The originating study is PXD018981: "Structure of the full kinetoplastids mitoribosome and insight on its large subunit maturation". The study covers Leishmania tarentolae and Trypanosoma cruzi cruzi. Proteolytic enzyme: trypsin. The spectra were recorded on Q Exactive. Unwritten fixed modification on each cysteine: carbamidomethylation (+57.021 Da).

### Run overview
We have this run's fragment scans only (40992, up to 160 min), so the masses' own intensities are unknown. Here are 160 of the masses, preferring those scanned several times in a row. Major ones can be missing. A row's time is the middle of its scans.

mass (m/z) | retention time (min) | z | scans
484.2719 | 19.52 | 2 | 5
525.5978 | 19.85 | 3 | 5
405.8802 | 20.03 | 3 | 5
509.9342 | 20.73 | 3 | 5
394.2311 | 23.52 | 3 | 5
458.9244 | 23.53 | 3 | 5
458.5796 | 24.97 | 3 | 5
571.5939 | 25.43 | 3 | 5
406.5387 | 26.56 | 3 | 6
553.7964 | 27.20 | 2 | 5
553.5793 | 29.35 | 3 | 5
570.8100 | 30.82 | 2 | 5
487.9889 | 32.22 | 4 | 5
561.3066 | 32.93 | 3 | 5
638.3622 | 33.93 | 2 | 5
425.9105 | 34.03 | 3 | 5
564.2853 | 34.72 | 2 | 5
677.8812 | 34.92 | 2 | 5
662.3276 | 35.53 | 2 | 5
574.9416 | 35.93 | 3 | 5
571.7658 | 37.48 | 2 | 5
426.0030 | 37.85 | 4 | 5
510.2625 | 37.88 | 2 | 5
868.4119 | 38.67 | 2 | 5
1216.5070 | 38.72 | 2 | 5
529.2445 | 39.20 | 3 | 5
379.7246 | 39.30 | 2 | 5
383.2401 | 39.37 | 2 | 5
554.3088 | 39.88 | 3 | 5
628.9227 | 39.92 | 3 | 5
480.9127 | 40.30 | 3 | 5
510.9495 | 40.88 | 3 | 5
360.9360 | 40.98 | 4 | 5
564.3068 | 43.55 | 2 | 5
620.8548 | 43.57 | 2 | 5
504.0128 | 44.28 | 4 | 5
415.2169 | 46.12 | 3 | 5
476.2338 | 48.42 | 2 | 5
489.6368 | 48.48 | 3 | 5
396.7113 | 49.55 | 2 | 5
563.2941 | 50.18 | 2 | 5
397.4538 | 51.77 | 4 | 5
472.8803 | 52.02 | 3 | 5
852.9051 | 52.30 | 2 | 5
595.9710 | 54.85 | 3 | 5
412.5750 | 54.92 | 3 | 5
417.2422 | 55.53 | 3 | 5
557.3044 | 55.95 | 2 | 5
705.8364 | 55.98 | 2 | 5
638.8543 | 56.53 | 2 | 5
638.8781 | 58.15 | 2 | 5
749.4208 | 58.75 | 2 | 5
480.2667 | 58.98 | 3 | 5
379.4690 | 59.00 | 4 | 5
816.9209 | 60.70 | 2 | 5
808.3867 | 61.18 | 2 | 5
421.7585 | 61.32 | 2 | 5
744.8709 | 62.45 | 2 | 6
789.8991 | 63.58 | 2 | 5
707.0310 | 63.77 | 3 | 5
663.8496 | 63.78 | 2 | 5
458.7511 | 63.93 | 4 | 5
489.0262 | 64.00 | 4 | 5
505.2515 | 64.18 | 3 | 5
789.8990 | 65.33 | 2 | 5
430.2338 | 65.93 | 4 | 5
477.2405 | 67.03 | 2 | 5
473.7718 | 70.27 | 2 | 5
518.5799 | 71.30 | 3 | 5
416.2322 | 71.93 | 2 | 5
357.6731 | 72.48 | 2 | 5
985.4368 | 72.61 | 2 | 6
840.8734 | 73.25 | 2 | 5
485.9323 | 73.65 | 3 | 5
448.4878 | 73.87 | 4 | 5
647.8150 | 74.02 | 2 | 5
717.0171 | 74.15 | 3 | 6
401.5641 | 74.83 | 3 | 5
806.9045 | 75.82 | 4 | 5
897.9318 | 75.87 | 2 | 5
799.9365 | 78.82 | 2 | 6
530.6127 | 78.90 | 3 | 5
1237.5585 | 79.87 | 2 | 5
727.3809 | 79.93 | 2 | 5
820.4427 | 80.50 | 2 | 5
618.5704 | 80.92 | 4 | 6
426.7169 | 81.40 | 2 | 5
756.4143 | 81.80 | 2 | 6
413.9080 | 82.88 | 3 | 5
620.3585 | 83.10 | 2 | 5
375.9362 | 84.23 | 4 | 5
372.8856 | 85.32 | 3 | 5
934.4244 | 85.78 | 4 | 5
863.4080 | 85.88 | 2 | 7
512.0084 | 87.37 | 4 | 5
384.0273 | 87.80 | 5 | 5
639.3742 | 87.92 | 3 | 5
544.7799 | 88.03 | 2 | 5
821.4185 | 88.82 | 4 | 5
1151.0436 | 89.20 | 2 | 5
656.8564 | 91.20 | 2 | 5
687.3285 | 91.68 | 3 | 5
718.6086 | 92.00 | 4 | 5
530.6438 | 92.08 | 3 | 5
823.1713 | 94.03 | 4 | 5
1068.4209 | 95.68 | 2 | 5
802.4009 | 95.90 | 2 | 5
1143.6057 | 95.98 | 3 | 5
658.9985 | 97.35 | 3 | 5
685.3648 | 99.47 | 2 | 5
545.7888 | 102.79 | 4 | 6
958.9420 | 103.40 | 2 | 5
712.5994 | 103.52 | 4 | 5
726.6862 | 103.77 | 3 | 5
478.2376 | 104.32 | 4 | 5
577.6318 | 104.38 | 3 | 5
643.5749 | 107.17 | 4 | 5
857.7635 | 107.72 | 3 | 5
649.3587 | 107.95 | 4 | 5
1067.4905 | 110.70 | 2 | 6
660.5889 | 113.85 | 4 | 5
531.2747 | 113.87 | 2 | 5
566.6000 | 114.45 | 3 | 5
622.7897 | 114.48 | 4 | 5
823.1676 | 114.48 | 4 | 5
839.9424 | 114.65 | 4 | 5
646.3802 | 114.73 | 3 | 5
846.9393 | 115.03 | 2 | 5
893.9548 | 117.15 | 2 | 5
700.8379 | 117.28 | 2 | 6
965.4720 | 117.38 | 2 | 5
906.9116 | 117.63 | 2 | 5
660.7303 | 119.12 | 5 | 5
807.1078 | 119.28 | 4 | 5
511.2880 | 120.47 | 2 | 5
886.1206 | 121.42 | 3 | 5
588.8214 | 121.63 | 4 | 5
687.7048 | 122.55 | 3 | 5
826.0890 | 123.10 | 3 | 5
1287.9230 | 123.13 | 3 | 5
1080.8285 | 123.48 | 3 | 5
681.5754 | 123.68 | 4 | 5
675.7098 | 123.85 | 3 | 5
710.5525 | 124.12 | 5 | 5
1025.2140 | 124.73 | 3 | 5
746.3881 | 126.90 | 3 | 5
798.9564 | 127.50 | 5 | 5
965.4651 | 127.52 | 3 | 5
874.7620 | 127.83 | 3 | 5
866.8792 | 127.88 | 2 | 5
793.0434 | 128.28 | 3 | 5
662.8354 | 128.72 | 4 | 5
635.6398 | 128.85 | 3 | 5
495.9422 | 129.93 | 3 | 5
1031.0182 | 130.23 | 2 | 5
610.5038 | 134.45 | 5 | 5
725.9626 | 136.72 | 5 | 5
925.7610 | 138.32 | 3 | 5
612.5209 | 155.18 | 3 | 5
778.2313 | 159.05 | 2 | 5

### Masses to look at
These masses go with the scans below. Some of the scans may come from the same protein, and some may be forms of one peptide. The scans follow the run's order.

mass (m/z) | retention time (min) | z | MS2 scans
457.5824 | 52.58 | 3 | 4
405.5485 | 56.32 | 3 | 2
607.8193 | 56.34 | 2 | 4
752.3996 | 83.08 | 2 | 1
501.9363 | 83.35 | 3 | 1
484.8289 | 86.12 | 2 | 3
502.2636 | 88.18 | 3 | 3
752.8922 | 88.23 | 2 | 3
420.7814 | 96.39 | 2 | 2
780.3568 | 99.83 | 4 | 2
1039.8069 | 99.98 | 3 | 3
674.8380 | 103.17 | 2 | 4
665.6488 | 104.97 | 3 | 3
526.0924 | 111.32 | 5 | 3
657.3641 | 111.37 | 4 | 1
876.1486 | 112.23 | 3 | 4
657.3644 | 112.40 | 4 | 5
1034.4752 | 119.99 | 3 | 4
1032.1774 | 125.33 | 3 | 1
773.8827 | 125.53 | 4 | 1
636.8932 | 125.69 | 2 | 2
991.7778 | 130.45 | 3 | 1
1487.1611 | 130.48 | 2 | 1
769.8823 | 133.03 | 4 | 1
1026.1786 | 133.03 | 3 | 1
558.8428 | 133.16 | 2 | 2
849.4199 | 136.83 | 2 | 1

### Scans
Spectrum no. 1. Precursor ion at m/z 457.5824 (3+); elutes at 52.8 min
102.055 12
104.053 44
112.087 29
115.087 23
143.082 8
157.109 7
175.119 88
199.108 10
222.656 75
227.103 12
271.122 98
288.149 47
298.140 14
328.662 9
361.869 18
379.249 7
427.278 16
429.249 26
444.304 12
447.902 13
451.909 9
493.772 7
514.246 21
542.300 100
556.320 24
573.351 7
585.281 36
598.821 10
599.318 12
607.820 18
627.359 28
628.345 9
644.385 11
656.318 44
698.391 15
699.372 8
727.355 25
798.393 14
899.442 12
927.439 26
Matched peaks: 102.06 (imm. E), 104.05 (imm. M), 112.09 (imm. R-NH3), 115.09 (AA-CO internal), 143.08 (AA internal), 157.11 (y1-H2O), 175.12 (y1), 199.11 (PE-CO internal), 222.66 (y3 2+), 227.10 (PE internal), 271.12 (b2-NH3), 288.15 (b2), 298.14 (PEA internal), 328.66 (b6 2+), 361.87 (y10 3+), 427.28 (y3-NH3), 429.25 (y8 2+), 444.30 (y3), 451.91 (parent-NH3 3+), 493.77 (y9 2+), 514.25 (b4), 542.30 (y10 2+), 556.32 (y4-NH3), 573.35 (y4), 585.28 (b5), 627.36 (y5-NH3), 644.39 (y5), 656.32 (b6), 698.39 (y6-NH3), 727.36 (b7), 798.39 (b8), 899.44 (a9), 927.44 (b9)
Best match: MRPEAAAAELRR, probability 99%

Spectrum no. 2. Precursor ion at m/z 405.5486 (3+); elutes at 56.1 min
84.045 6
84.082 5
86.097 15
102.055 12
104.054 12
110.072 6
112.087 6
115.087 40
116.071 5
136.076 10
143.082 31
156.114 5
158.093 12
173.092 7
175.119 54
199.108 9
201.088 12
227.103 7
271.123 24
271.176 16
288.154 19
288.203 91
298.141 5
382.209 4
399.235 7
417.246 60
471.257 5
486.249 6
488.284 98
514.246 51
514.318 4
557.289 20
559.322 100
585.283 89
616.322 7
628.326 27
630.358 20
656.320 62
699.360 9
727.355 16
Relative to scan 1, the neutral mass is about 156.10 Da lighter. The peaks in common include scan 1's b4, b5, b6, b7 and y1. Moved by the same mass: that scan's y3 to 288.20 (y2 here), y4 to 417.25 (y3 here), y5 to 488.28 (y4 here).
Matched peaks: 84.05 (imm. E-H2O), 86.10 (imm. L/I), 102.06 (imm. E), 104.05 (imm. M), 112.09 (imm. R-NH3), 115.09 (AA-CO internal), 143.08 (AA internal), 158.09 (y1-NH3), 173.09 (EA-CO internal), 175.12 (y1), 199.11 (PE-CO internal), 201.09 (EA internal), 227.10 (PE internal), 271.12 (b2-NH3), 271.18 (y2-NH3), 288.20 (y2), 298.14 (PEA internal), 399.24 (y3-H2O), 417.25 (y3), 471.26 (y4-NH3), 486.25 (a4), 488.28 (y4), 514.25 (b4), 557.29 (a5), 559.32 (y5), 585.28 (b5), 628.33 (a6), 630.36 (y6), 656.32 (b6), 699.36 (a7), 727.36 (b7)
Best match: MRPEAAAAELR, probability 99%

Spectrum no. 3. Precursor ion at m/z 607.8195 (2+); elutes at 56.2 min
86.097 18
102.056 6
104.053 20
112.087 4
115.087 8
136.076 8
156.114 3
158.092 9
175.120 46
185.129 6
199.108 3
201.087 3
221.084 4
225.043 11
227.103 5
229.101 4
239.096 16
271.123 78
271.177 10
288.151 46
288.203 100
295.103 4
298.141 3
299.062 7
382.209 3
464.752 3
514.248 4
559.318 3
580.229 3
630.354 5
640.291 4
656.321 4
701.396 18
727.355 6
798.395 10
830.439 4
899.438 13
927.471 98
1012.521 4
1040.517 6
The same neutral mass as scan 2, at another charge and at about the same time. Recurring here: that scan's b4, b6, b7, y1, y2, y5 and y6.
Matched peaks: 86.10 (imm. L/I), 102.06 (imm. E), 104.05 (imm. M), 112.09 (imm. R-NH3), 158.09 (y1-NH3), 175.12 (y1), 199.11 (PE-CO internal), 201.09 (EA internal), 227.10 (PE internal), 271.12 (b2-NH3), 271.18 (y2-NH3), 288.15 (b2), 288.20 (y2), 298.14 (PEA internal), 514.25 (b4), 559.32 (y5), 630.35 (y6), 656.32 (b6), 701.40 (y7), 727.36 (b7), 798.40 (b8), 830.44 (y8), 1012.52 (a10), 1040.52 (b10)
Best match: MRPEAAAAELR, probability 99%

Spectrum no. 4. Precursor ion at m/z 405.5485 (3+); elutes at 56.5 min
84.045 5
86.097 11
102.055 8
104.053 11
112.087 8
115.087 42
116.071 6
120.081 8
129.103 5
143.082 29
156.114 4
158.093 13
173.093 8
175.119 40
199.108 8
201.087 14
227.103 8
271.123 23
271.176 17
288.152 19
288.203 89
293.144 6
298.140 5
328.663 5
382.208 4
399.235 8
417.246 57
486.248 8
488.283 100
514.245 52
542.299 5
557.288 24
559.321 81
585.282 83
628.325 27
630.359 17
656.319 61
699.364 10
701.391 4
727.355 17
Same precursor as scan 2 and at about the same time. Shared peaks include that scan's b6, b7, y1, y2, y3, y4, y5 and y6.
Matched peaks: 84.05 (imm. E-H2O), 86.10 (imm. L/I), 102.06 (imm. E), 104.05 (imm. M), 112.09 (imm. R-NH3), 115.09 (AA-CO internal), 143.08 (AA internal), 158.09 (y1-NH3), 173.09 (EA-CO internal), 175.12 (y1), 199.11 (PE-CO internal), 201.09 (EA internal), 227.10 (PE internal), 271.12 (b2-NH3), 271.18 (y2-NH3), 288.15 (b2), 288.20 (y2), 293.14 (b5 2+), 298.14 (PEA internal), 328.66 (b6 2+), 399.24 (y3-H2O), 417.25 (y3), 486.25 (a4), 488.28 (y4), 514.25 (b4), 542.30 (y10 2+), 557.29 (a5), 559.32 (y5), 585.28 (b5), 628.33 (a6), 630.36 (y6), 656.32 (b6), 699.36 (a7), 701.39 (y7), 727.36 (b7)
Best match: MRPEAAAAELR, probability 99%

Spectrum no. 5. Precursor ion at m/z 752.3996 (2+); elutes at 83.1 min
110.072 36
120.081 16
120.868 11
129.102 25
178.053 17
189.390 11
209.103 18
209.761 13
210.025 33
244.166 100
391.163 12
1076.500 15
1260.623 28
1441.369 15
Matched peaks: 120.08 (imm. F), 129.10 (y1-H2O), 244.17 (y2), 391.16 (FGAD internal), 1076.50 (b11), 1260.62 (b13)
Best match: RASSNGIFGADALPK, probability 60%; else something else, probability 40%

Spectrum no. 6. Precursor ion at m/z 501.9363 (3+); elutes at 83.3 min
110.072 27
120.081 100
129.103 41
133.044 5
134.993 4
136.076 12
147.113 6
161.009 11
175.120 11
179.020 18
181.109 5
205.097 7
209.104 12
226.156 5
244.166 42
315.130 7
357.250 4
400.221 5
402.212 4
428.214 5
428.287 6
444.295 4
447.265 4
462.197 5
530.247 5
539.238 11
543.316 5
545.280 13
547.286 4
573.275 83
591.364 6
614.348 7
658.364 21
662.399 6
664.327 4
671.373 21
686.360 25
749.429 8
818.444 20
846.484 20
Matched peaks: 120.08 (imm. F), 129.10 (y1-H2O), 147.11 (y1), 205.10 (FG internal), 226.16 (y2-H2O), 244.17 (y2), 315.13 (GADA internal), 357.25 (y3), 402.21 (b4), 428.29 (y4), 530.25 (b11-NH3 2+), 543.32 (y5), 545.28 (a6), 573.28 (b6), 614.35 (y6), 658.36 (a7), 671.37 (y7), 686.36 (b7), 818.44 (y8)
Best match: RASSNGIFGADALPK, probability 99%

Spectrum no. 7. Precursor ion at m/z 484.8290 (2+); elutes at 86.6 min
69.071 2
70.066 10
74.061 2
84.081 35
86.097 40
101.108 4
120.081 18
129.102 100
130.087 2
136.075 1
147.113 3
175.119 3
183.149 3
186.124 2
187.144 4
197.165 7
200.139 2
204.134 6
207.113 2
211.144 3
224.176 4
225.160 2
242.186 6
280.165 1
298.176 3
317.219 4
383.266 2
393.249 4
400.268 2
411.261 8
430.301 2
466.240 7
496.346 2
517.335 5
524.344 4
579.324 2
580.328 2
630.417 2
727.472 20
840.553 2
Matched peaks: 70.07 (imm. P), 84.08 (imm. K-NH3), 86.10 (imm. L/I), 101.11 (a1), 129.10 (y1-H2O), 130.09 (y1-NH3), 147.11 (y1), 186.12 (y2-H2O), 204.13 (y2), 224.18 (b2-H2O), 225.16 (b2-NH3), 242.19 (b2), 280.17 (PLS-H2O internal), 298.18 (PLS internal), 317.22 (y3), 383.27 (b7 2+), 411.26 (LPLS internal), 430.30 (y4), 517.34 (y5), 524.34 (PLSLI internal), 630.42 (y6), 727.47 (y7), 840.55 (y8)
Best match: KLPLSLIGK, probability 99%

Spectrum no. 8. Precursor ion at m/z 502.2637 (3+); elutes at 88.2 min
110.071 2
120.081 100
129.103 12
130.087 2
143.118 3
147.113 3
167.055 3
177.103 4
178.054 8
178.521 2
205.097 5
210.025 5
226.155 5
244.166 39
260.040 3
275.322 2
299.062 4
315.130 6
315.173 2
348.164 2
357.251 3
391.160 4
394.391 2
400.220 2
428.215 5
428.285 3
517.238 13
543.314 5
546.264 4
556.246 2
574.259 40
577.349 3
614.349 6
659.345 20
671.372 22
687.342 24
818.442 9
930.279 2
Relative to scan 6, the neutral mass is about 0.98 Da heavier. Recurring here: scan 6's y1, y2, y3, y4, y5, y6, y7 and y8. Moved by the same mass: that scan's b6 to 574.26, b7 to 687.34.
Matched peaks: 120.08 (imm. F), 129.10 (y1-H2O), 130.09 (y1-NH3), 147.11 (y1), 177.10 (FG-CO internal), 205.10 (FG internal), 226.16 (y2-H2O), 244.17 (y2), 315.13 (GADA internal), 357.25 (y3), 391.16 (FGAD internal), 428.29 (y4), 517.24 (b5), 543.31 (y5), 546.26 (a6), 556.25 (b6-H2O), 574.26 (b6), 614.35 (y6), 659.35 (a7), 671.37 (y7), 687.34 (b7), 818.44 (y8)
Best match: RASSN(deam)GIFGADALPK, probability 95%

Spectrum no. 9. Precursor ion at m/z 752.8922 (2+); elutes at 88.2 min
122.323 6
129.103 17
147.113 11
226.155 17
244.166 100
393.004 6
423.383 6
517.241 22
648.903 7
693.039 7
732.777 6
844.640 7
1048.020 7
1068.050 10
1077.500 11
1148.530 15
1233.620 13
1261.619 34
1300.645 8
Same neutral mass as scan 8, at another charge and at about the same time. Recurring here: that scan's b5, y1 and y2.
Matched peaks: 129.10 (y1-H2O), 147.11 (y1), 226.16 (y2-H2O), 244.17 (y2), 517.24 (b5), 1077.50 (b11), 1148.53 (b12), 1233.62 (a13), 1261.62 (b13)
Best match: RASSN(deam)GIFGADALPK, probability 85%; else something else, probability 15%

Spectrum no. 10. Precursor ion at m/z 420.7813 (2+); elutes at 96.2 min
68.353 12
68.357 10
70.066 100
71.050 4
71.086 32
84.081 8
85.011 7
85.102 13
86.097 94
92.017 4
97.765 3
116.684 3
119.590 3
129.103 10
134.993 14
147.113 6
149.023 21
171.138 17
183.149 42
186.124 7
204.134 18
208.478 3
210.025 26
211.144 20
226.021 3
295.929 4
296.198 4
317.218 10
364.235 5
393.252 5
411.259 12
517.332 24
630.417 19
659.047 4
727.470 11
Against scan 7, the neutral mass is about 128.10 Da lighter. Shared peaks include scan 7's y1, y2, y3, y5, y6 and y7.
Matched peaks: 70.07 (imm. P), 84.08 (imm. K-NH3), 86.10 (imm. L/I), 129.10 (y1-H2O), 147.11 (y1), 183.15 (a2), 186.12 (y2-H2O), 204.13 (y2), 211.14 (b2), 317.22 (y3), 364.24 (y7 2+), 393.25 (b4-H2O), 411.26 (b4), 517.33 (y5), 630.42 (y6), 727.47 (y7)
Best match: LPLSLIGK, probability 99%

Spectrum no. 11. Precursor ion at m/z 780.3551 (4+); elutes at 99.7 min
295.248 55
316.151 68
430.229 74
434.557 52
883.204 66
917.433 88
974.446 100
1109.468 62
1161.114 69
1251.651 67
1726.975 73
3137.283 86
Matched peaks: 316.15 (TVD internal), 430.23 (b4), 917.43 (b9), 974.45 (b10), 1109.47 (y10)
Best match: KATETADAEGYTVDSLQDIM(ox)EDDDGGVKK with an M+1 precursor, probability 45%; else KATETADAEGYTVDSLQ(deam)DIM(ox)EDDDGGVKK, probability 15%; else something else, probability 40%

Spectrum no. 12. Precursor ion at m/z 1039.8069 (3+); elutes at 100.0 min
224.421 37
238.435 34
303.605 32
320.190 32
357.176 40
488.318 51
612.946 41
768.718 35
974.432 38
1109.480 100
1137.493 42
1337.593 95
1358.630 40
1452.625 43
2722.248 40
Matched peaks: 357.18 (LQD internal), 488.32 (y5), 974.43 (b10), 1109.48 (y10), 1137.49 (b11), 1337.59 (y12), 1452.63 (b14)
Best match: KATETADAEGYTVDSLQDIM(ox)EDDDGGVKK, probability 60%; else something else, probability 40%

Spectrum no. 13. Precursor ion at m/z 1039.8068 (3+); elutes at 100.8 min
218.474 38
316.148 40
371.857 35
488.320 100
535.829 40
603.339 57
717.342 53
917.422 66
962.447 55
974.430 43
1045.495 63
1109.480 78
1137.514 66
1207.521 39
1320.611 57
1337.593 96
Matched peaks: 316.15 (TVD internal), 488.32 (y5), 717.34 (b7), 917.42 (b9), 962.45 (y9), 1109.48 (y10), 1137.51 (b11), 1320.61 (b13-NH3), 1337.59 (y12)
Best match: KATETADAEGYTVDSLQDIM(ox)EDDDGGVKK, probability 90%

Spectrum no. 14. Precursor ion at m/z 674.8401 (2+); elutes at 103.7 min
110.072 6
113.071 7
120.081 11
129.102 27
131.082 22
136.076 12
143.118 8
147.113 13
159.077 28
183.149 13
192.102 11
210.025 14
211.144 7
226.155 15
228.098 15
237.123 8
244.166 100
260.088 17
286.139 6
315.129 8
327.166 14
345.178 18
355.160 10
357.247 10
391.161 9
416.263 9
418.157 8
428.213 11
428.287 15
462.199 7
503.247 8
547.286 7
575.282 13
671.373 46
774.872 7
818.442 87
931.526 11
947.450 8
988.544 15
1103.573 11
Relative to scan 8, the neutral mass is about 156.10 Da lighter. The peaks in common include scan 8's y1, y2, y3, y4, y7 and y8. Moved by the same mass: that scan's b6 to 418.16 (b5 here).
Matched peaks: 120.08 (imm. F), 129.10 (y1-H2O), 131.08 (a2), 147.11 (y1), 159.08 (b2), 183.15 (LP-CO internal), 211.14 (LP internal), 226.16 (y2-H2O), 228.10 (b3-H2O), 244.17 (y2), 260.09 (SN(deam)G internal), 286.14 (N(deam)GI internal), 315.13 (GADA internal), 357.25 (y3), 391.16 (FGAD internal), 418.16 (b5), 428.29 (y4), 671.37 (y7), 818.44 (y8), 931.53 (y9), 988.54 (y10), 1103.57 (y11)
Best match: ASSN(deam)GIFGADALPK, probability 99%

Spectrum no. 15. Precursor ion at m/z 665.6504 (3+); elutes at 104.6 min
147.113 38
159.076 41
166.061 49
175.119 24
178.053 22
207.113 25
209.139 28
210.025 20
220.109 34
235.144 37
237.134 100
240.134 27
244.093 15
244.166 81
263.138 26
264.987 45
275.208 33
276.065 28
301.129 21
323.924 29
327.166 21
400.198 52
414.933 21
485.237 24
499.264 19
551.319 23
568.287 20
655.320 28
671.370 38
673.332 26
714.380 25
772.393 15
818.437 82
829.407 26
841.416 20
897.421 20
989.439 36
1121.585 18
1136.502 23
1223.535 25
Matched peaks: 147.11 (y1), 209.14 (a2), 235.14 (YV-CO internal), 237.13 (b2), 263.14 (YV internal), 275.21 (y2), 276.07 (CD internal), 301.13 (HY internal), 400.20 (b3), 499.26 (b4), 551.32 (y4), 568.29 (b5-H2O), 655.32 (b6-H2O), 673.33 (b6), 714.38 (y5), 772.39 (b7), 829.41 (y6), 841.42 (b8-H2O), 989.44 (y7), 1136.50 (y8), 1223.54 (y9)
Best match: VHYVSSVSFCDYFEKK, probability 99%

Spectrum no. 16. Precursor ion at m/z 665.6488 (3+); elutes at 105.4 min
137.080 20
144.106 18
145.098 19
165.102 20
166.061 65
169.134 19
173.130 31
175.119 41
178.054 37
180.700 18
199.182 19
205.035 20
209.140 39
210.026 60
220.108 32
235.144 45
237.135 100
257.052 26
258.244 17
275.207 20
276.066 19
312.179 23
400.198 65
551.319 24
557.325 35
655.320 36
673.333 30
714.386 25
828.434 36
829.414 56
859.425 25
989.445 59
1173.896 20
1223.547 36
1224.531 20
The same precursor as scan 15. Recurring here: that scan's b3, b6, y2, y4, y5, y6, y7 and y9.
Matched peaks: 209.14 (a2), 237.14 (b2), 275.21 (y2), 276.07 (CD internal), 400.20 (b3), 551.32 (y4), 655.32 (b6-H2O), 673.33 (b6), 714.39 (y5), 829.41 (y6), 859.43 (b8), 989.45 (y7), 1223.55 (y9)
Best match: VHYVSSVSFCDYFEKK, probability 99%

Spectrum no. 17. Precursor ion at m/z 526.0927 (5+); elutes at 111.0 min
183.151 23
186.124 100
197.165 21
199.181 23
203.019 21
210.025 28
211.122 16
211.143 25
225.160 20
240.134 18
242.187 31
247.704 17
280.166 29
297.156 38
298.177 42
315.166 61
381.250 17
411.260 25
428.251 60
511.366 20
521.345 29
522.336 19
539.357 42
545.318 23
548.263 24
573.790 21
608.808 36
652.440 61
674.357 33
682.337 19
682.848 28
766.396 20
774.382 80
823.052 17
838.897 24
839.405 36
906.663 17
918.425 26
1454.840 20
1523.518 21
Matched peaks: 225.16 (b2-NH3), 242.19 (b2), 280.17 (PLS-H2O internal), 297.16 (GKE-H2O internal), 298.18 (PLS internal), 315.17 (GKE internal), 411.26 (LPLS internal), 428.25 (IGKE internal), 521.35 (b5-H2O), 522.34 (b5-NH3), 539.36 (b5), 548.26 (y4), 608.81 (y10 2+), 652.44 (b6), 682.34 (y11 2+), 774.38 (y13 2+), 838.90 (y14 2+), 839.41 (y14 2+ M+1), 918.43 (y7)
Best match: KLPLSLIGKEPSFAARPCLNCVR, probability 90%

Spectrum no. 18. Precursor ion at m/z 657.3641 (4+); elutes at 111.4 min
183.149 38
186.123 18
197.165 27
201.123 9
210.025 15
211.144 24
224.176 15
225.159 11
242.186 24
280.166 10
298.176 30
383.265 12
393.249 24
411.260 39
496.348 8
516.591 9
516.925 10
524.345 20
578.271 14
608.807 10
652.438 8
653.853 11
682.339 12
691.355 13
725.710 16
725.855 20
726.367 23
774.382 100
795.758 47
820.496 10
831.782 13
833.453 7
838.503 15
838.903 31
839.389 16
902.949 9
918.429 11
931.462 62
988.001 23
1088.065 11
Same neutral mass as scan 17, at another charge and at about the same time. The peaks in common include that scan's b2, b6, y7, y10 2+, y11 2+, y13 2+ and y14 2+.
Matched peaks: 183.15 (LP-CO internal), 186.12 (GK internal), 201.12 (LS internal), 211.14 (LP internal), 224.18 (b2-H2O), 225.16 (b2-NH3), 242.19 (b2), 280.17 (PLS-H2O internal), 298.18 (PLS internal), 383.27 (b7 2+), 411.26 (LPLS internal), 516.59 (y13 3+), 516.93 (y13 3+ M+1), 524.35 (PLSLI internal), 608.81 (y10 2+), 652.44 (b6), 682.34 (y11 2+), 725.71 (y19 3+), 725.86 (y12 2+), 774.38 (y13 2+), 795.76 (y21 3+), 833.45 (y22 3+), 838.90 (y14 2+), 902.95 (y15 2+), 918.43 (y7), 931.46 (y16 2+), 988.00 (y17 2+), 1088.07 (y19 2+)
Best match: KLPLSLIGKEPSFAARPCLNCVR, probability 99%

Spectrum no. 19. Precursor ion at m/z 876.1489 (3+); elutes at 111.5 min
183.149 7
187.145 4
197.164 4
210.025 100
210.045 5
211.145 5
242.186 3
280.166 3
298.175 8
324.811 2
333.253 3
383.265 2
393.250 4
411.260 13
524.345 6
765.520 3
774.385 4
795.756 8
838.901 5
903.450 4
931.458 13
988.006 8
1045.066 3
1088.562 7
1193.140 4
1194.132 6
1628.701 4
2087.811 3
Same neutral mass as scan 17, in a different charge state. Recurring here: scan 17's b2, y13 2+ and y14 2+.
Matched peaks: 242.19 (b2), 383.27 (b7 2+), 765.52 (b7), 774.39 (y13 2+), 795.76 (y21 3+), 838.90 (y14 2+), 931.46 (y16 2+), 988.01 (y17 2+), 1193.14 (y21 2+)
Best match: KLPLSLIGKEPSFAARPCLNCVR, probability 60%; else something else, probability 40%

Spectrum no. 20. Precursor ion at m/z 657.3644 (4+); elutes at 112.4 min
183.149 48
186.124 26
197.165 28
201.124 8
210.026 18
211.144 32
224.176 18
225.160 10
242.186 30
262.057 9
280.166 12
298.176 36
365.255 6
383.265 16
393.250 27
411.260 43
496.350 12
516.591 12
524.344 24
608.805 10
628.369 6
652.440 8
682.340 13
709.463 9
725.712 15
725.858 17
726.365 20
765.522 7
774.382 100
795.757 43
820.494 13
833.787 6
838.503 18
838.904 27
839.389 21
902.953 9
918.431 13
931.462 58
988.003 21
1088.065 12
The same precursor as scan 18. Recurring here: that scan's y13 3+, y14 2+, y15 2+, y16 2+, y17 2+, y19 2+, y19 3+ and y21 3+.
Matched peaks: 183.15 (LP-CO internal), 186.12 (GK internal), 201.12 (LS internal), 211.14 (LP internal), 224.18 (b2-H2O), 225.16 (b2-NH3), 242.19 (b2), 280.17 (PLS-H2O internal), 298.18 (PLS internal), 383.27 (b7 2+), 411.26 (LPLS internal), 516.59 (y13 3+), 524.34 (PLSLI internal), 608.81 (y10 2+), 652.44 (b6), 682.34 (y11 2+), 725.71 (y19 3+), 725.86 (y12 2+), 726.37 (y12 2+ M+1), 765.52 (b7), 774.38 (y13 2+), 795.76 (y21 3+), 838.90 (y14 2+), 902.95 (y15 2+), 918.43 (y7), 931.46 (y16 2+), 988.00 (y17 2+), 1088.07 (y19 2+)
Best match: KLPLSLIGKEPSFAARPCLNCVR, probability 99%

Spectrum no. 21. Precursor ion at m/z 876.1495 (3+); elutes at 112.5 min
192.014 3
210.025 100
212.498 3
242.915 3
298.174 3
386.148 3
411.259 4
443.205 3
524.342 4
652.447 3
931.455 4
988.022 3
The same neutral mass as scan 18, in a different charge state. The peaks in common include that scan's b6, y16 2+ and y17 2+.
Matched peaks: 652.45 (b6), 931.46 (y16 2+), 988.02 (y17 2+)
Best match: KLPLSLIGKEPSFAARPCLNCVR, probability 60%; else something else, probability 40%

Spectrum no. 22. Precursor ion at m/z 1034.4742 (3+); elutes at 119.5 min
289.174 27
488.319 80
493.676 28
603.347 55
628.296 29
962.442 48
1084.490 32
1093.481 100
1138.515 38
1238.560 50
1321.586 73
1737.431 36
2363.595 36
Relative to scan 13, this peptide measures about 16.00 Da lighter. Recurring here: scan 13's y5 and y9. Moved by the same mass: that scan's y10 to 1093.48, y12 to 1321.59.
Matched peaks: 488.32 (y5), 603.35 (y6), 962.44 (y9), 1084.49 (y20-NH3 2+), 1093.48 (y10), 1238.56 (b12), 1321.59 (y12)
Best match: KATETADAEGYTVDSLQDIMEDDDGGVKK, probability 60%; else something else, probability 40%

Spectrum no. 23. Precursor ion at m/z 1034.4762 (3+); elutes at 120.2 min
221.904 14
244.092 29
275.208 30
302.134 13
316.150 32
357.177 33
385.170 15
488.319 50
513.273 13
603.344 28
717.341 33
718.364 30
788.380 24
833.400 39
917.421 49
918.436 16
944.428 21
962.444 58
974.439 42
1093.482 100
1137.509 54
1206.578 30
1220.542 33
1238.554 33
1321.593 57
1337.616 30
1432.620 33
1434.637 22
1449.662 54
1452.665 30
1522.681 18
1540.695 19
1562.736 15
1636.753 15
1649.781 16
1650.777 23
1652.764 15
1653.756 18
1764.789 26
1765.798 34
Against scan 13, the neutral mass is about 15.99 Da lighter. Recurring here: scan 13's b7, b9, b11, y5 and y9. Moved by the same mass: scan 13's y10 to 1093.48, y12 to 1321.59.
Matched peaks: 244.09 (QD internal), 275.21 (y2), 302.13 (ATE internal), 316.15 (TVD internal), 357.18 (LQD internal), 488.32 (y5), 513.27 (b5-H2O), 603.34 (y6), 717.34 (b7), 718.36 (y7), 788.38 (b8), 833.40 (y8), 917.42 (b9), 944.43 (y9-H2O), 962.44 (y9), 974.44 (b10), 1093.48 (y10), 1137.51 (b11), 1206.58 (y11), 1220.54 (b12-H2O), 1238.55 (b12), 1321.59 (y12), 1337.62 (b13), 1432.62 (y13-NH3), 1434.64 (b14-H2O), 1449.66 (y13), 1452.67 (b14), 1562.74 (y14), 1649.78 (y15), 1650.78 (y15 M+1), 1652.76 (b16), 1653.76 (b16 M+1), 1764.79 (y16), 1765.80 (y16 M+1)
Best match: KATETADAEGYTVDSLQDIMEDDDGGVKK, probability 99%

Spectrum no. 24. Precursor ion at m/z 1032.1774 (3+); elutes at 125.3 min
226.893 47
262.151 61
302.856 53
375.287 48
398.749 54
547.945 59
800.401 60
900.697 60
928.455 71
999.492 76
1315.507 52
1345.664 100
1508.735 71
Matched peaks: 262.15 (y2), 800.40 (y7), 928.46 (y8), 999.49 (y9), 1345.66 (y13), 1508.74 (y14)
Best match: GTGAAM(ox)HSIASLIVSTAYSSTAAQSVTNHSR with an M+2 precursor, probability 60%; else something else, probability 40%

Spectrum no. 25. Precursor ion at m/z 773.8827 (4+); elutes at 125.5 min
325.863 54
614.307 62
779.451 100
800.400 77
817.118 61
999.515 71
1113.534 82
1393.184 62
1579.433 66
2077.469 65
Matched peaks: 614.31 (y5), 800.40 (y7), 999.52 (y9), 1113.53 (b12)
Best match: GTGAAM(ox)HSIASLIVSTAYSSTAAQSVTNHSR, probability 60%; else something else, probability 40%

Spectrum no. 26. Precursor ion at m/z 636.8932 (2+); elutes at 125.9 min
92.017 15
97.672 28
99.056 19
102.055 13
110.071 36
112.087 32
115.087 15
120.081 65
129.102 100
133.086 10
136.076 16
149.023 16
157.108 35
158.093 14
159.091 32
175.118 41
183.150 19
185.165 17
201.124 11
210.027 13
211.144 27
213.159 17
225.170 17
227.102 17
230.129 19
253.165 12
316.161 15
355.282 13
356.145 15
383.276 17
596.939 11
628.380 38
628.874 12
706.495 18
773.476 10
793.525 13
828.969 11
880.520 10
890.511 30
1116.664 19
Matched peaks: 112.09 (imm. R-NH3), 120.08 (imm. F), 157.11 (y1-H2O), 158.09 (y1-NH3), 175.12 (y1), 253.17 (b2-NH3), 316.16 (y3-NH3), 355.28 (a3), 383.28 (b3), 628.38 (parent-NH3 2+), 706.50 (b6), 793.53 (b7), 890.51 (y8), 1116.66 (y10)
Best match: RLLPLLSFTGR, probability 99%

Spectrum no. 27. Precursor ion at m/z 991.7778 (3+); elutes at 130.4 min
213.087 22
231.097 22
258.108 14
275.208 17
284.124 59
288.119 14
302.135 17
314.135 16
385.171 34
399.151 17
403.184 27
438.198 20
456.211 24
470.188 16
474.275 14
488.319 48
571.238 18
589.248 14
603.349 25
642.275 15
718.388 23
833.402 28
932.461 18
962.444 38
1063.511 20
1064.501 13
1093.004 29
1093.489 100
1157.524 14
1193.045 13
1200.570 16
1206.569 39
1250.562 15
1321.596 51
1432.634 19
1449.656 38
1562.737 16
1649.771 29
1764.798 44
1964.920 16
Relative to scan 23, this peptide measures about 128.10 Da lighter. Shared peaks include that scan's y9, y10, y11, y12, y13, y14, y15 and y16. Shifted by that mass: scan 23's b7 to 589.25 (b6 here).
Matched peaks: 213.09 (TE-H2O internal), 231.10 (TE internal), 258.11 (ADA internal), 275.21 (y2), 284.12 (b3-H2O), 288.12 (TAD internal), 302.14 (b3), 385.17 (b4-H2O), 403.18 (b4), 456.21 (b5-H2O), 488.32 (y5), 571.24 (b6-H2O), 589.25 (b6), 603.35 (y6), 642.28 (b7-H2O), 833.40 (y8), 962.44 (y9), 1064.50 (y19 2+), 1093.00 (y20 2+), 1093.49 (y10), 1157.52 (y21 2+), 1193.05 (y22 2+), 1206.57 (y11), 1250.56 (y23 2+), 1321.60 (y12), 1432.63 (y13-NH3), 1449.66 (y13), 1562.74 (y14), 1649.77 (y15), 1764.80 (y16), 1964.92 (y18)
Best match: ATETADAEGYTVDSLQDIMEDDDGGVKK, probability 99%

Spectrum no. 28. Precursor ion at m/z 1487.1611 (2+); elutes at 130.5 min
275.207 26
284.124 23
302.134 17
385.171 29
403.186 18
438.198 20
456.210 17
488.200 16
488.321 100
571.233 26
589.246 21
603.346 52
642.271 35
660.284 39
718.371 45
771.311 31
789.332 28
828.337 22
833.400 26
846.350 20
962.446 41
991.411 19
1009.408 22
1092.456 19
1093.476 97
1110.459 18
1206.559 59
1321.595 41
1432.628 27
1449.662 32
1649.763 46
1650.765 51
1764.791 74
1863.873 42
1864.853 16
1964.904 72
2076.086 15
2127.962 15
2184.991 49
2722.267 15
The same neutral mass as scan 27, in a different charge state and at about the same time. Shared peaks include that scan's y9, y10, y11, y12, y13, y15, y16 and y18.
Matched peaks: 275.21 (y2), 284.12 (b3-H2O), 302.13 (b3), 385.17 (b4-H2O), 403.19 (b4), 456.21 (b5-H2O), 488.32 (y5), 571.23 (b6-H2O), 589.25 (b6), 603.35 (y6), 642.27 (b7-H2O), 660.28 (b7), 718.37 (y7), 771.31 (b8-H2O), 789.33 (b8), 828.34 (b9-H2O), 833.40 (y8), 846.35 (b9), 962.45 (y9), 991.41 (b10-H2O), 1009.41 (b10), 1092.46 (b11-H2O), 1093.48 (y10), 1110.46 (b11), 1206.56 (y11), 1321.60 (y12), 1432.63 (y13-NH3), 1449.66 (y13), 1649.76 (y15), 1650.77 (y15 M+1), 1764.79 (y16), 1863.87 (y17), 1964.90 (y18), 2127.96 (y19), 2184.99 (y20)
Best match: ATETADAEGYTVDSLQDIMEDDDGGVKK, probability 99%

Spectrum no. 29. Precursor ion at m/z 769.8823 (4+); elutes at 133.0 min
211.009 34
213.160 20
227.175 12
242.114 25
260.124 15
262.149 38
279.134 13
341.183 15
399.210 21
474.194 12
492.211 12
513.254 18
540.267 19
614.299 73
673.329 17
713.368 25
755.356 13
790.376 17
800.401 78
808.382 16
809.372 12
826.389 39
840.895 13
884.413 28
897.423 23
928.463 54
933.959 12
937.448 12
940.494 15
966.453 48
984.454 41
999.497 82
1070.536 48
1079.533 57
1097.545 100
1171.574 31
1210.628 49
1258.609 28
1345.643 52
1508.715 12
Matched peaks: 213.16 (IV internal), 227.18 (LI internal), 242.11 (STA-H2O internal), 260.12 (STA internal), 262.15 (y2), 399.21 (y3), 513.25 (y4), 540.27 (b12-H2O 2+), 614.30 (y5), 673.33 (y13 2+), 713.37 (y6), 790.38 (y15 2+), 800.40 (y7), 808.38 (b9-H2O), 826.39 (b9), 840.90 (y16 2+), 884.41 (y17 2+), 897.42 (b10), 928.46 (y8), 933.96 (y18 2+), 966.45 (b11-H2O), 984.45 (b11), 999.50 (y9), 1070.54 (y10), 1079.53 (b12-H2O), 1097.55 (b12), 1171.57 (y11), 1210.63 (b13), 1258.61 (y12), 1345.64 (y13), 1508.72 (y14)
Best match: GTGAAMHSIASLIVSTAYSSTAAQSVTNHSR, probability 99%

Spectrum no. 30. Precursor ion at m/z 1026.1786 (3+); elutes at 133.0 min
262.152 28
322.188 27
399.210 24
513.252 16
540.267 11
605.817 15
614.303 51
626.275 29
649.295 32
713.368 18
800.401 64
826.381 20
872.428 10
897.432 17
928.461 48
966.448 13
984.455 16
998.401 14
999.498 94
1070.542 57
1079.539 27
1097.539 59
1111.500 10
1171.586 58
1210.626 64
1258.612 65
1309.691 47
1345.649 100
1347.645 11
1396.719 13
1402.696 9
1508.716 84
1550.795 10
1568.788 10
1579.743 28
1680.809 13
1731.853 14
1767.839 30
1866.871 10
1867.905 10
The same neutral mass as scan 29, in a different charge state and at about the same time. Shared peaks include scan 29's y7, y8, y9, y10, y11, y12, y13 and y14.
Matched peaks: 262.15 (y2), 399.21 (y3), 513.25 (y4), 540.27 (b12-H2O 2+), 605.82 (b13 2+), 614.30 (y5), 626.28 (b7), 713.37 (y6), 800.40 (y7), 826.38 (b9), 897.43 (b10), 928.46 (y8), 966.45 (b11-H2O), 984.46 (b11), 999.50 (y9), 1070.54 (y10), 1079.54 (b12-H2O), 1097.54 (b12), 1171.59 (y11), 1210.63 (b13), 1258.61 (y12), 1309.69 (b14), 1345.65 (y13), 1396.72 (b15), 1508.72 (y14), 1550.80 (b17-H2O), 1568.79 (b17), 1579.74 (y15), 1680.81 (y16), 1731.85 (b18), 1767.84 (y17), 1866.87 (y18)
Best match: GTGAAMHSIASLIVSTAYSSTAAQSVTNHSR, probability 99%

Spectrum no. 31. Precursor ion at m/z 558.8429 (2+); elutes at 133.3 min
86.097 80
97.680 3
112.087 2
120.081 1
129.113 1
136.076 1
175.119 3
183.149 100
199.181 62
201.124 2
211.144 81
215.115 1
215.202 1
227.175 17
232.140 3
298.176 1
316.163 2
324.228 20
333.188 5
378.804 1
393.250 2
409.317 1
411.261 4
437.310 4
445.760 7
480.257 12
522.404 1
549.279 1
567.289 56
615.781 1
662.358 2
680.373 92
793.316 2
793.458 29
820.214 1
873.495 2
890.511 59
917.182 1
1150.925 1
Against scan 26, the neutral mass is about 156.10 Da lighter. Shared peaks include that scan's y1 and y8. Shifted by that mass: that scan's b3 to 227.18 (b2 here).
Matched peaks: 86.10 (imm. L/I), 112.09 (imm. R-NH3), 120.08 (imm. F), 129.11 (imm. R), 175.12 (y1), 183.15 (LP-CO internal), 199.18 (a2), 201.12 (LS internal), 211.14 (LP internal), 215.12 (y2-NH3), 227.18 (b2), 232.14 (y2), 316.16 (y3-NH3), 324.23 (b3), 333.19 (y3), 409.32 (a4), 411.26 (PLLS internal), 437.31 (b4), 445.76 (y8 2+), 480.26 (y4), 549.28 (y5-H2O), 567.29 (y5), 662.36 (y6-H2O), 680.37 (y6), 793.46 (y7), 890.51 (y8)
Best match: LLPLLSFTGR, probability 99%

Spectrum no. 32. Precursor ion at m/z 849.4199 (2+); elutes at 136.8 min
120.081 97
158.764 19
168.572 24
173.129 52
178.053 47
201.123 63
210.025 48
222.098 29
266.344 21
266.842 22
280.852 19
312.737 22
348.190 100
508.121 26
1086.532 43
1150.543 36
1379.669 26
Matched peaks: 120.08 (imm. F), 173.13 (a2), 201.12 (b2), 348.19 (b3), 1086.53 (y9-CH4SO), 1150.54 (y9)
Best match: SLFVTPMDM(ox)WLDVK, probability 40%; else SLFVTPM(ox)DMWLDVK, probability 20%; else something else, probability 40%

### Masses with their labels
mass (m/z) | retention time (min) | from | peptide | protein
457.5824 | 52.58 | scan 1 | MRPEAAAAELRR | Uncharacterized protein (A0A640KRK2)
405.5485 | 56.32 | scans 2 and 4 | MRPEAAAAELR | Uncharacterized protein (A0A640KRK2)
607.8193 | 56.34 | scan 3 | MRPEAAAAELR | Uncharacterized protein (A0A640KRK2)
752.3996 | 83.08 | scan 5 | RASSNGIFGADALPK (uncertain) | Uncharacterized protein (A0A640KRK2), if the peptide is right
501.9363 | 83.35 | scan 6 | RASSNGIFGADALPK | Uncharacterized protein (A0A640KRK2)
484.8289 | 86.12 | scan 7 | KLPLSLIGK | Uncharacterized protein (A0A640KRK2)
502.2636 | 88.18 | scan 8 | RASSN(deam)GIFGADALPK | Uncharacterized protein (A0A640KRK2)
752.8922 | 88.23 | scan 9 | RASSN(deam)GIFGADALPK | Uncharacterized protein (A0A640KRK2)
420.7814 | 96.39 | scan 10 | LPLSLIGK | Uncharacterized protein (A0A640KRK2)
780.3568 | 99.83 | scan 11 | KATETADAEGYTVDSLQDIM(ox)EDDDGGVKK with an M+1 precursor (only a guess) | Uncharacterized protein (A0A640KK59), if the peptide is right
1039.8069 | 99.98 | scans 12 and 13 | KATETADAEGYTVDSLQDIM(ox)EDDDGGVKK | Uncharacterized protein (A0A640KK59)
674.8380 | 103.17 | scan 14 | ASSN(deam)GIFGADALPK | Uncharacterized protein (A0A640KRK2)
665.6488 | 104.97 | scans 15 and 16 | VHYVSSVSFCDYFEKK | Uncharacterized protein (A0A640KRK2)
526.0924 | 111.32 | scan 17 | KLPLSLIGKEPSFAARPCLNCVR | Uncharacterized protein (A0A640KRK2)
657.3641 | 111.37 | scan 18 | KLPLSLIGKEPSFAARPCLNCVR | Uncharacterized protein (A0A640KRK2)
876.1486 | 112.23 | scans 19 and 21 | KLPLSLIGKEPSFAARPCLNCVR (uncertain) | Uncharacterized protein (A0A640KRK2), if the peptide is right
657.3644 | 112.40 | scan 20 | KLPLSLIGKEPSFAARPCLNCVR | Uncharacterized protein (A0A640KRK2)
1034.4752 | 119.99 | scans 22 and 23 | KATETADAEGYTVDSLQDIMEDDDGGVKK | Uncharacterized protein (A0A640KK59)
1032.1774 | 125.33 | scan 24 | GTGAAM(ox)HSIASLIVSTAYSSTAAQSVTNHSR with an M+2 precursor (uncertain) | Uncharacterized protein (A0A640KRK2), if the peptide is right
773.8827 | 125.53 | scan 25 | GTGAAM(ox)HSIASLIVSTAYSSTAAQSVTNHSR (uncertain) | Uncharacterized protein (A0A640KRK2), if the peptide is right
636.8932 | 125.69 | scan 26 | RLLPLLSFTGR | Uncharacterized protein (A0A640KRK2)
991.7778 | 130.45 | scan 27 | ATETADAEGYTVDSLQDIMEDDDGGVKK | Uncharacterized protein (A0A640KK59)
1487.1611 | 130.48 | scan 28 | ATETADAEGYTVDSLQDIMEDDDGGVKK | Uncharacterized protein (A0A640KK59)
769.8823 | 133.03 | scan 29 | GTGAAMHSIASLIVSTAYSSTAAQSVTNHSR | Uncharacterized protein (A0A640KRK2)
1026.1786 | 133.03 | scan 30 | GTGAAMHSIASLIVSTAYSSTAAQSVTNHSR | Uncharacterized protein (A0A640KRK2)
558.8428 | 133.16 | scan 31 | LLPLLSFTGR | Uncharacterized protein (A0A640KRK2)
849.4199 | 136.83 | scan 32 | SLFVTPMDM(ox)WLDVK (only a guess) | Uncharacterized protein (A0A640KK59), if the peptide is right

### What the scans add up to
- Scans 1, 2, 3, 4, 6, 7, 8, 9, 10, 14, 15, 16, 17, 18, 20, 26, 29, 30 and 31: 11 peptides of Uncharacterized protein (LtaPh_3408100, A0A640KRK2). These scans cover residues 11-63, 71-93, 96-111 and 121-135 of its 495 residues. Scans 5, 19, 21, 24 and 25 may belong here too.
- Scans 13, 23, 27 and 28: 2 peptides of Uncharacterized protein (LtaPh_2706400, A0A640KK59). These scans cover residues 863-891 of its 891 residues. Scans 11, 12, 22 and 32 may belong here too.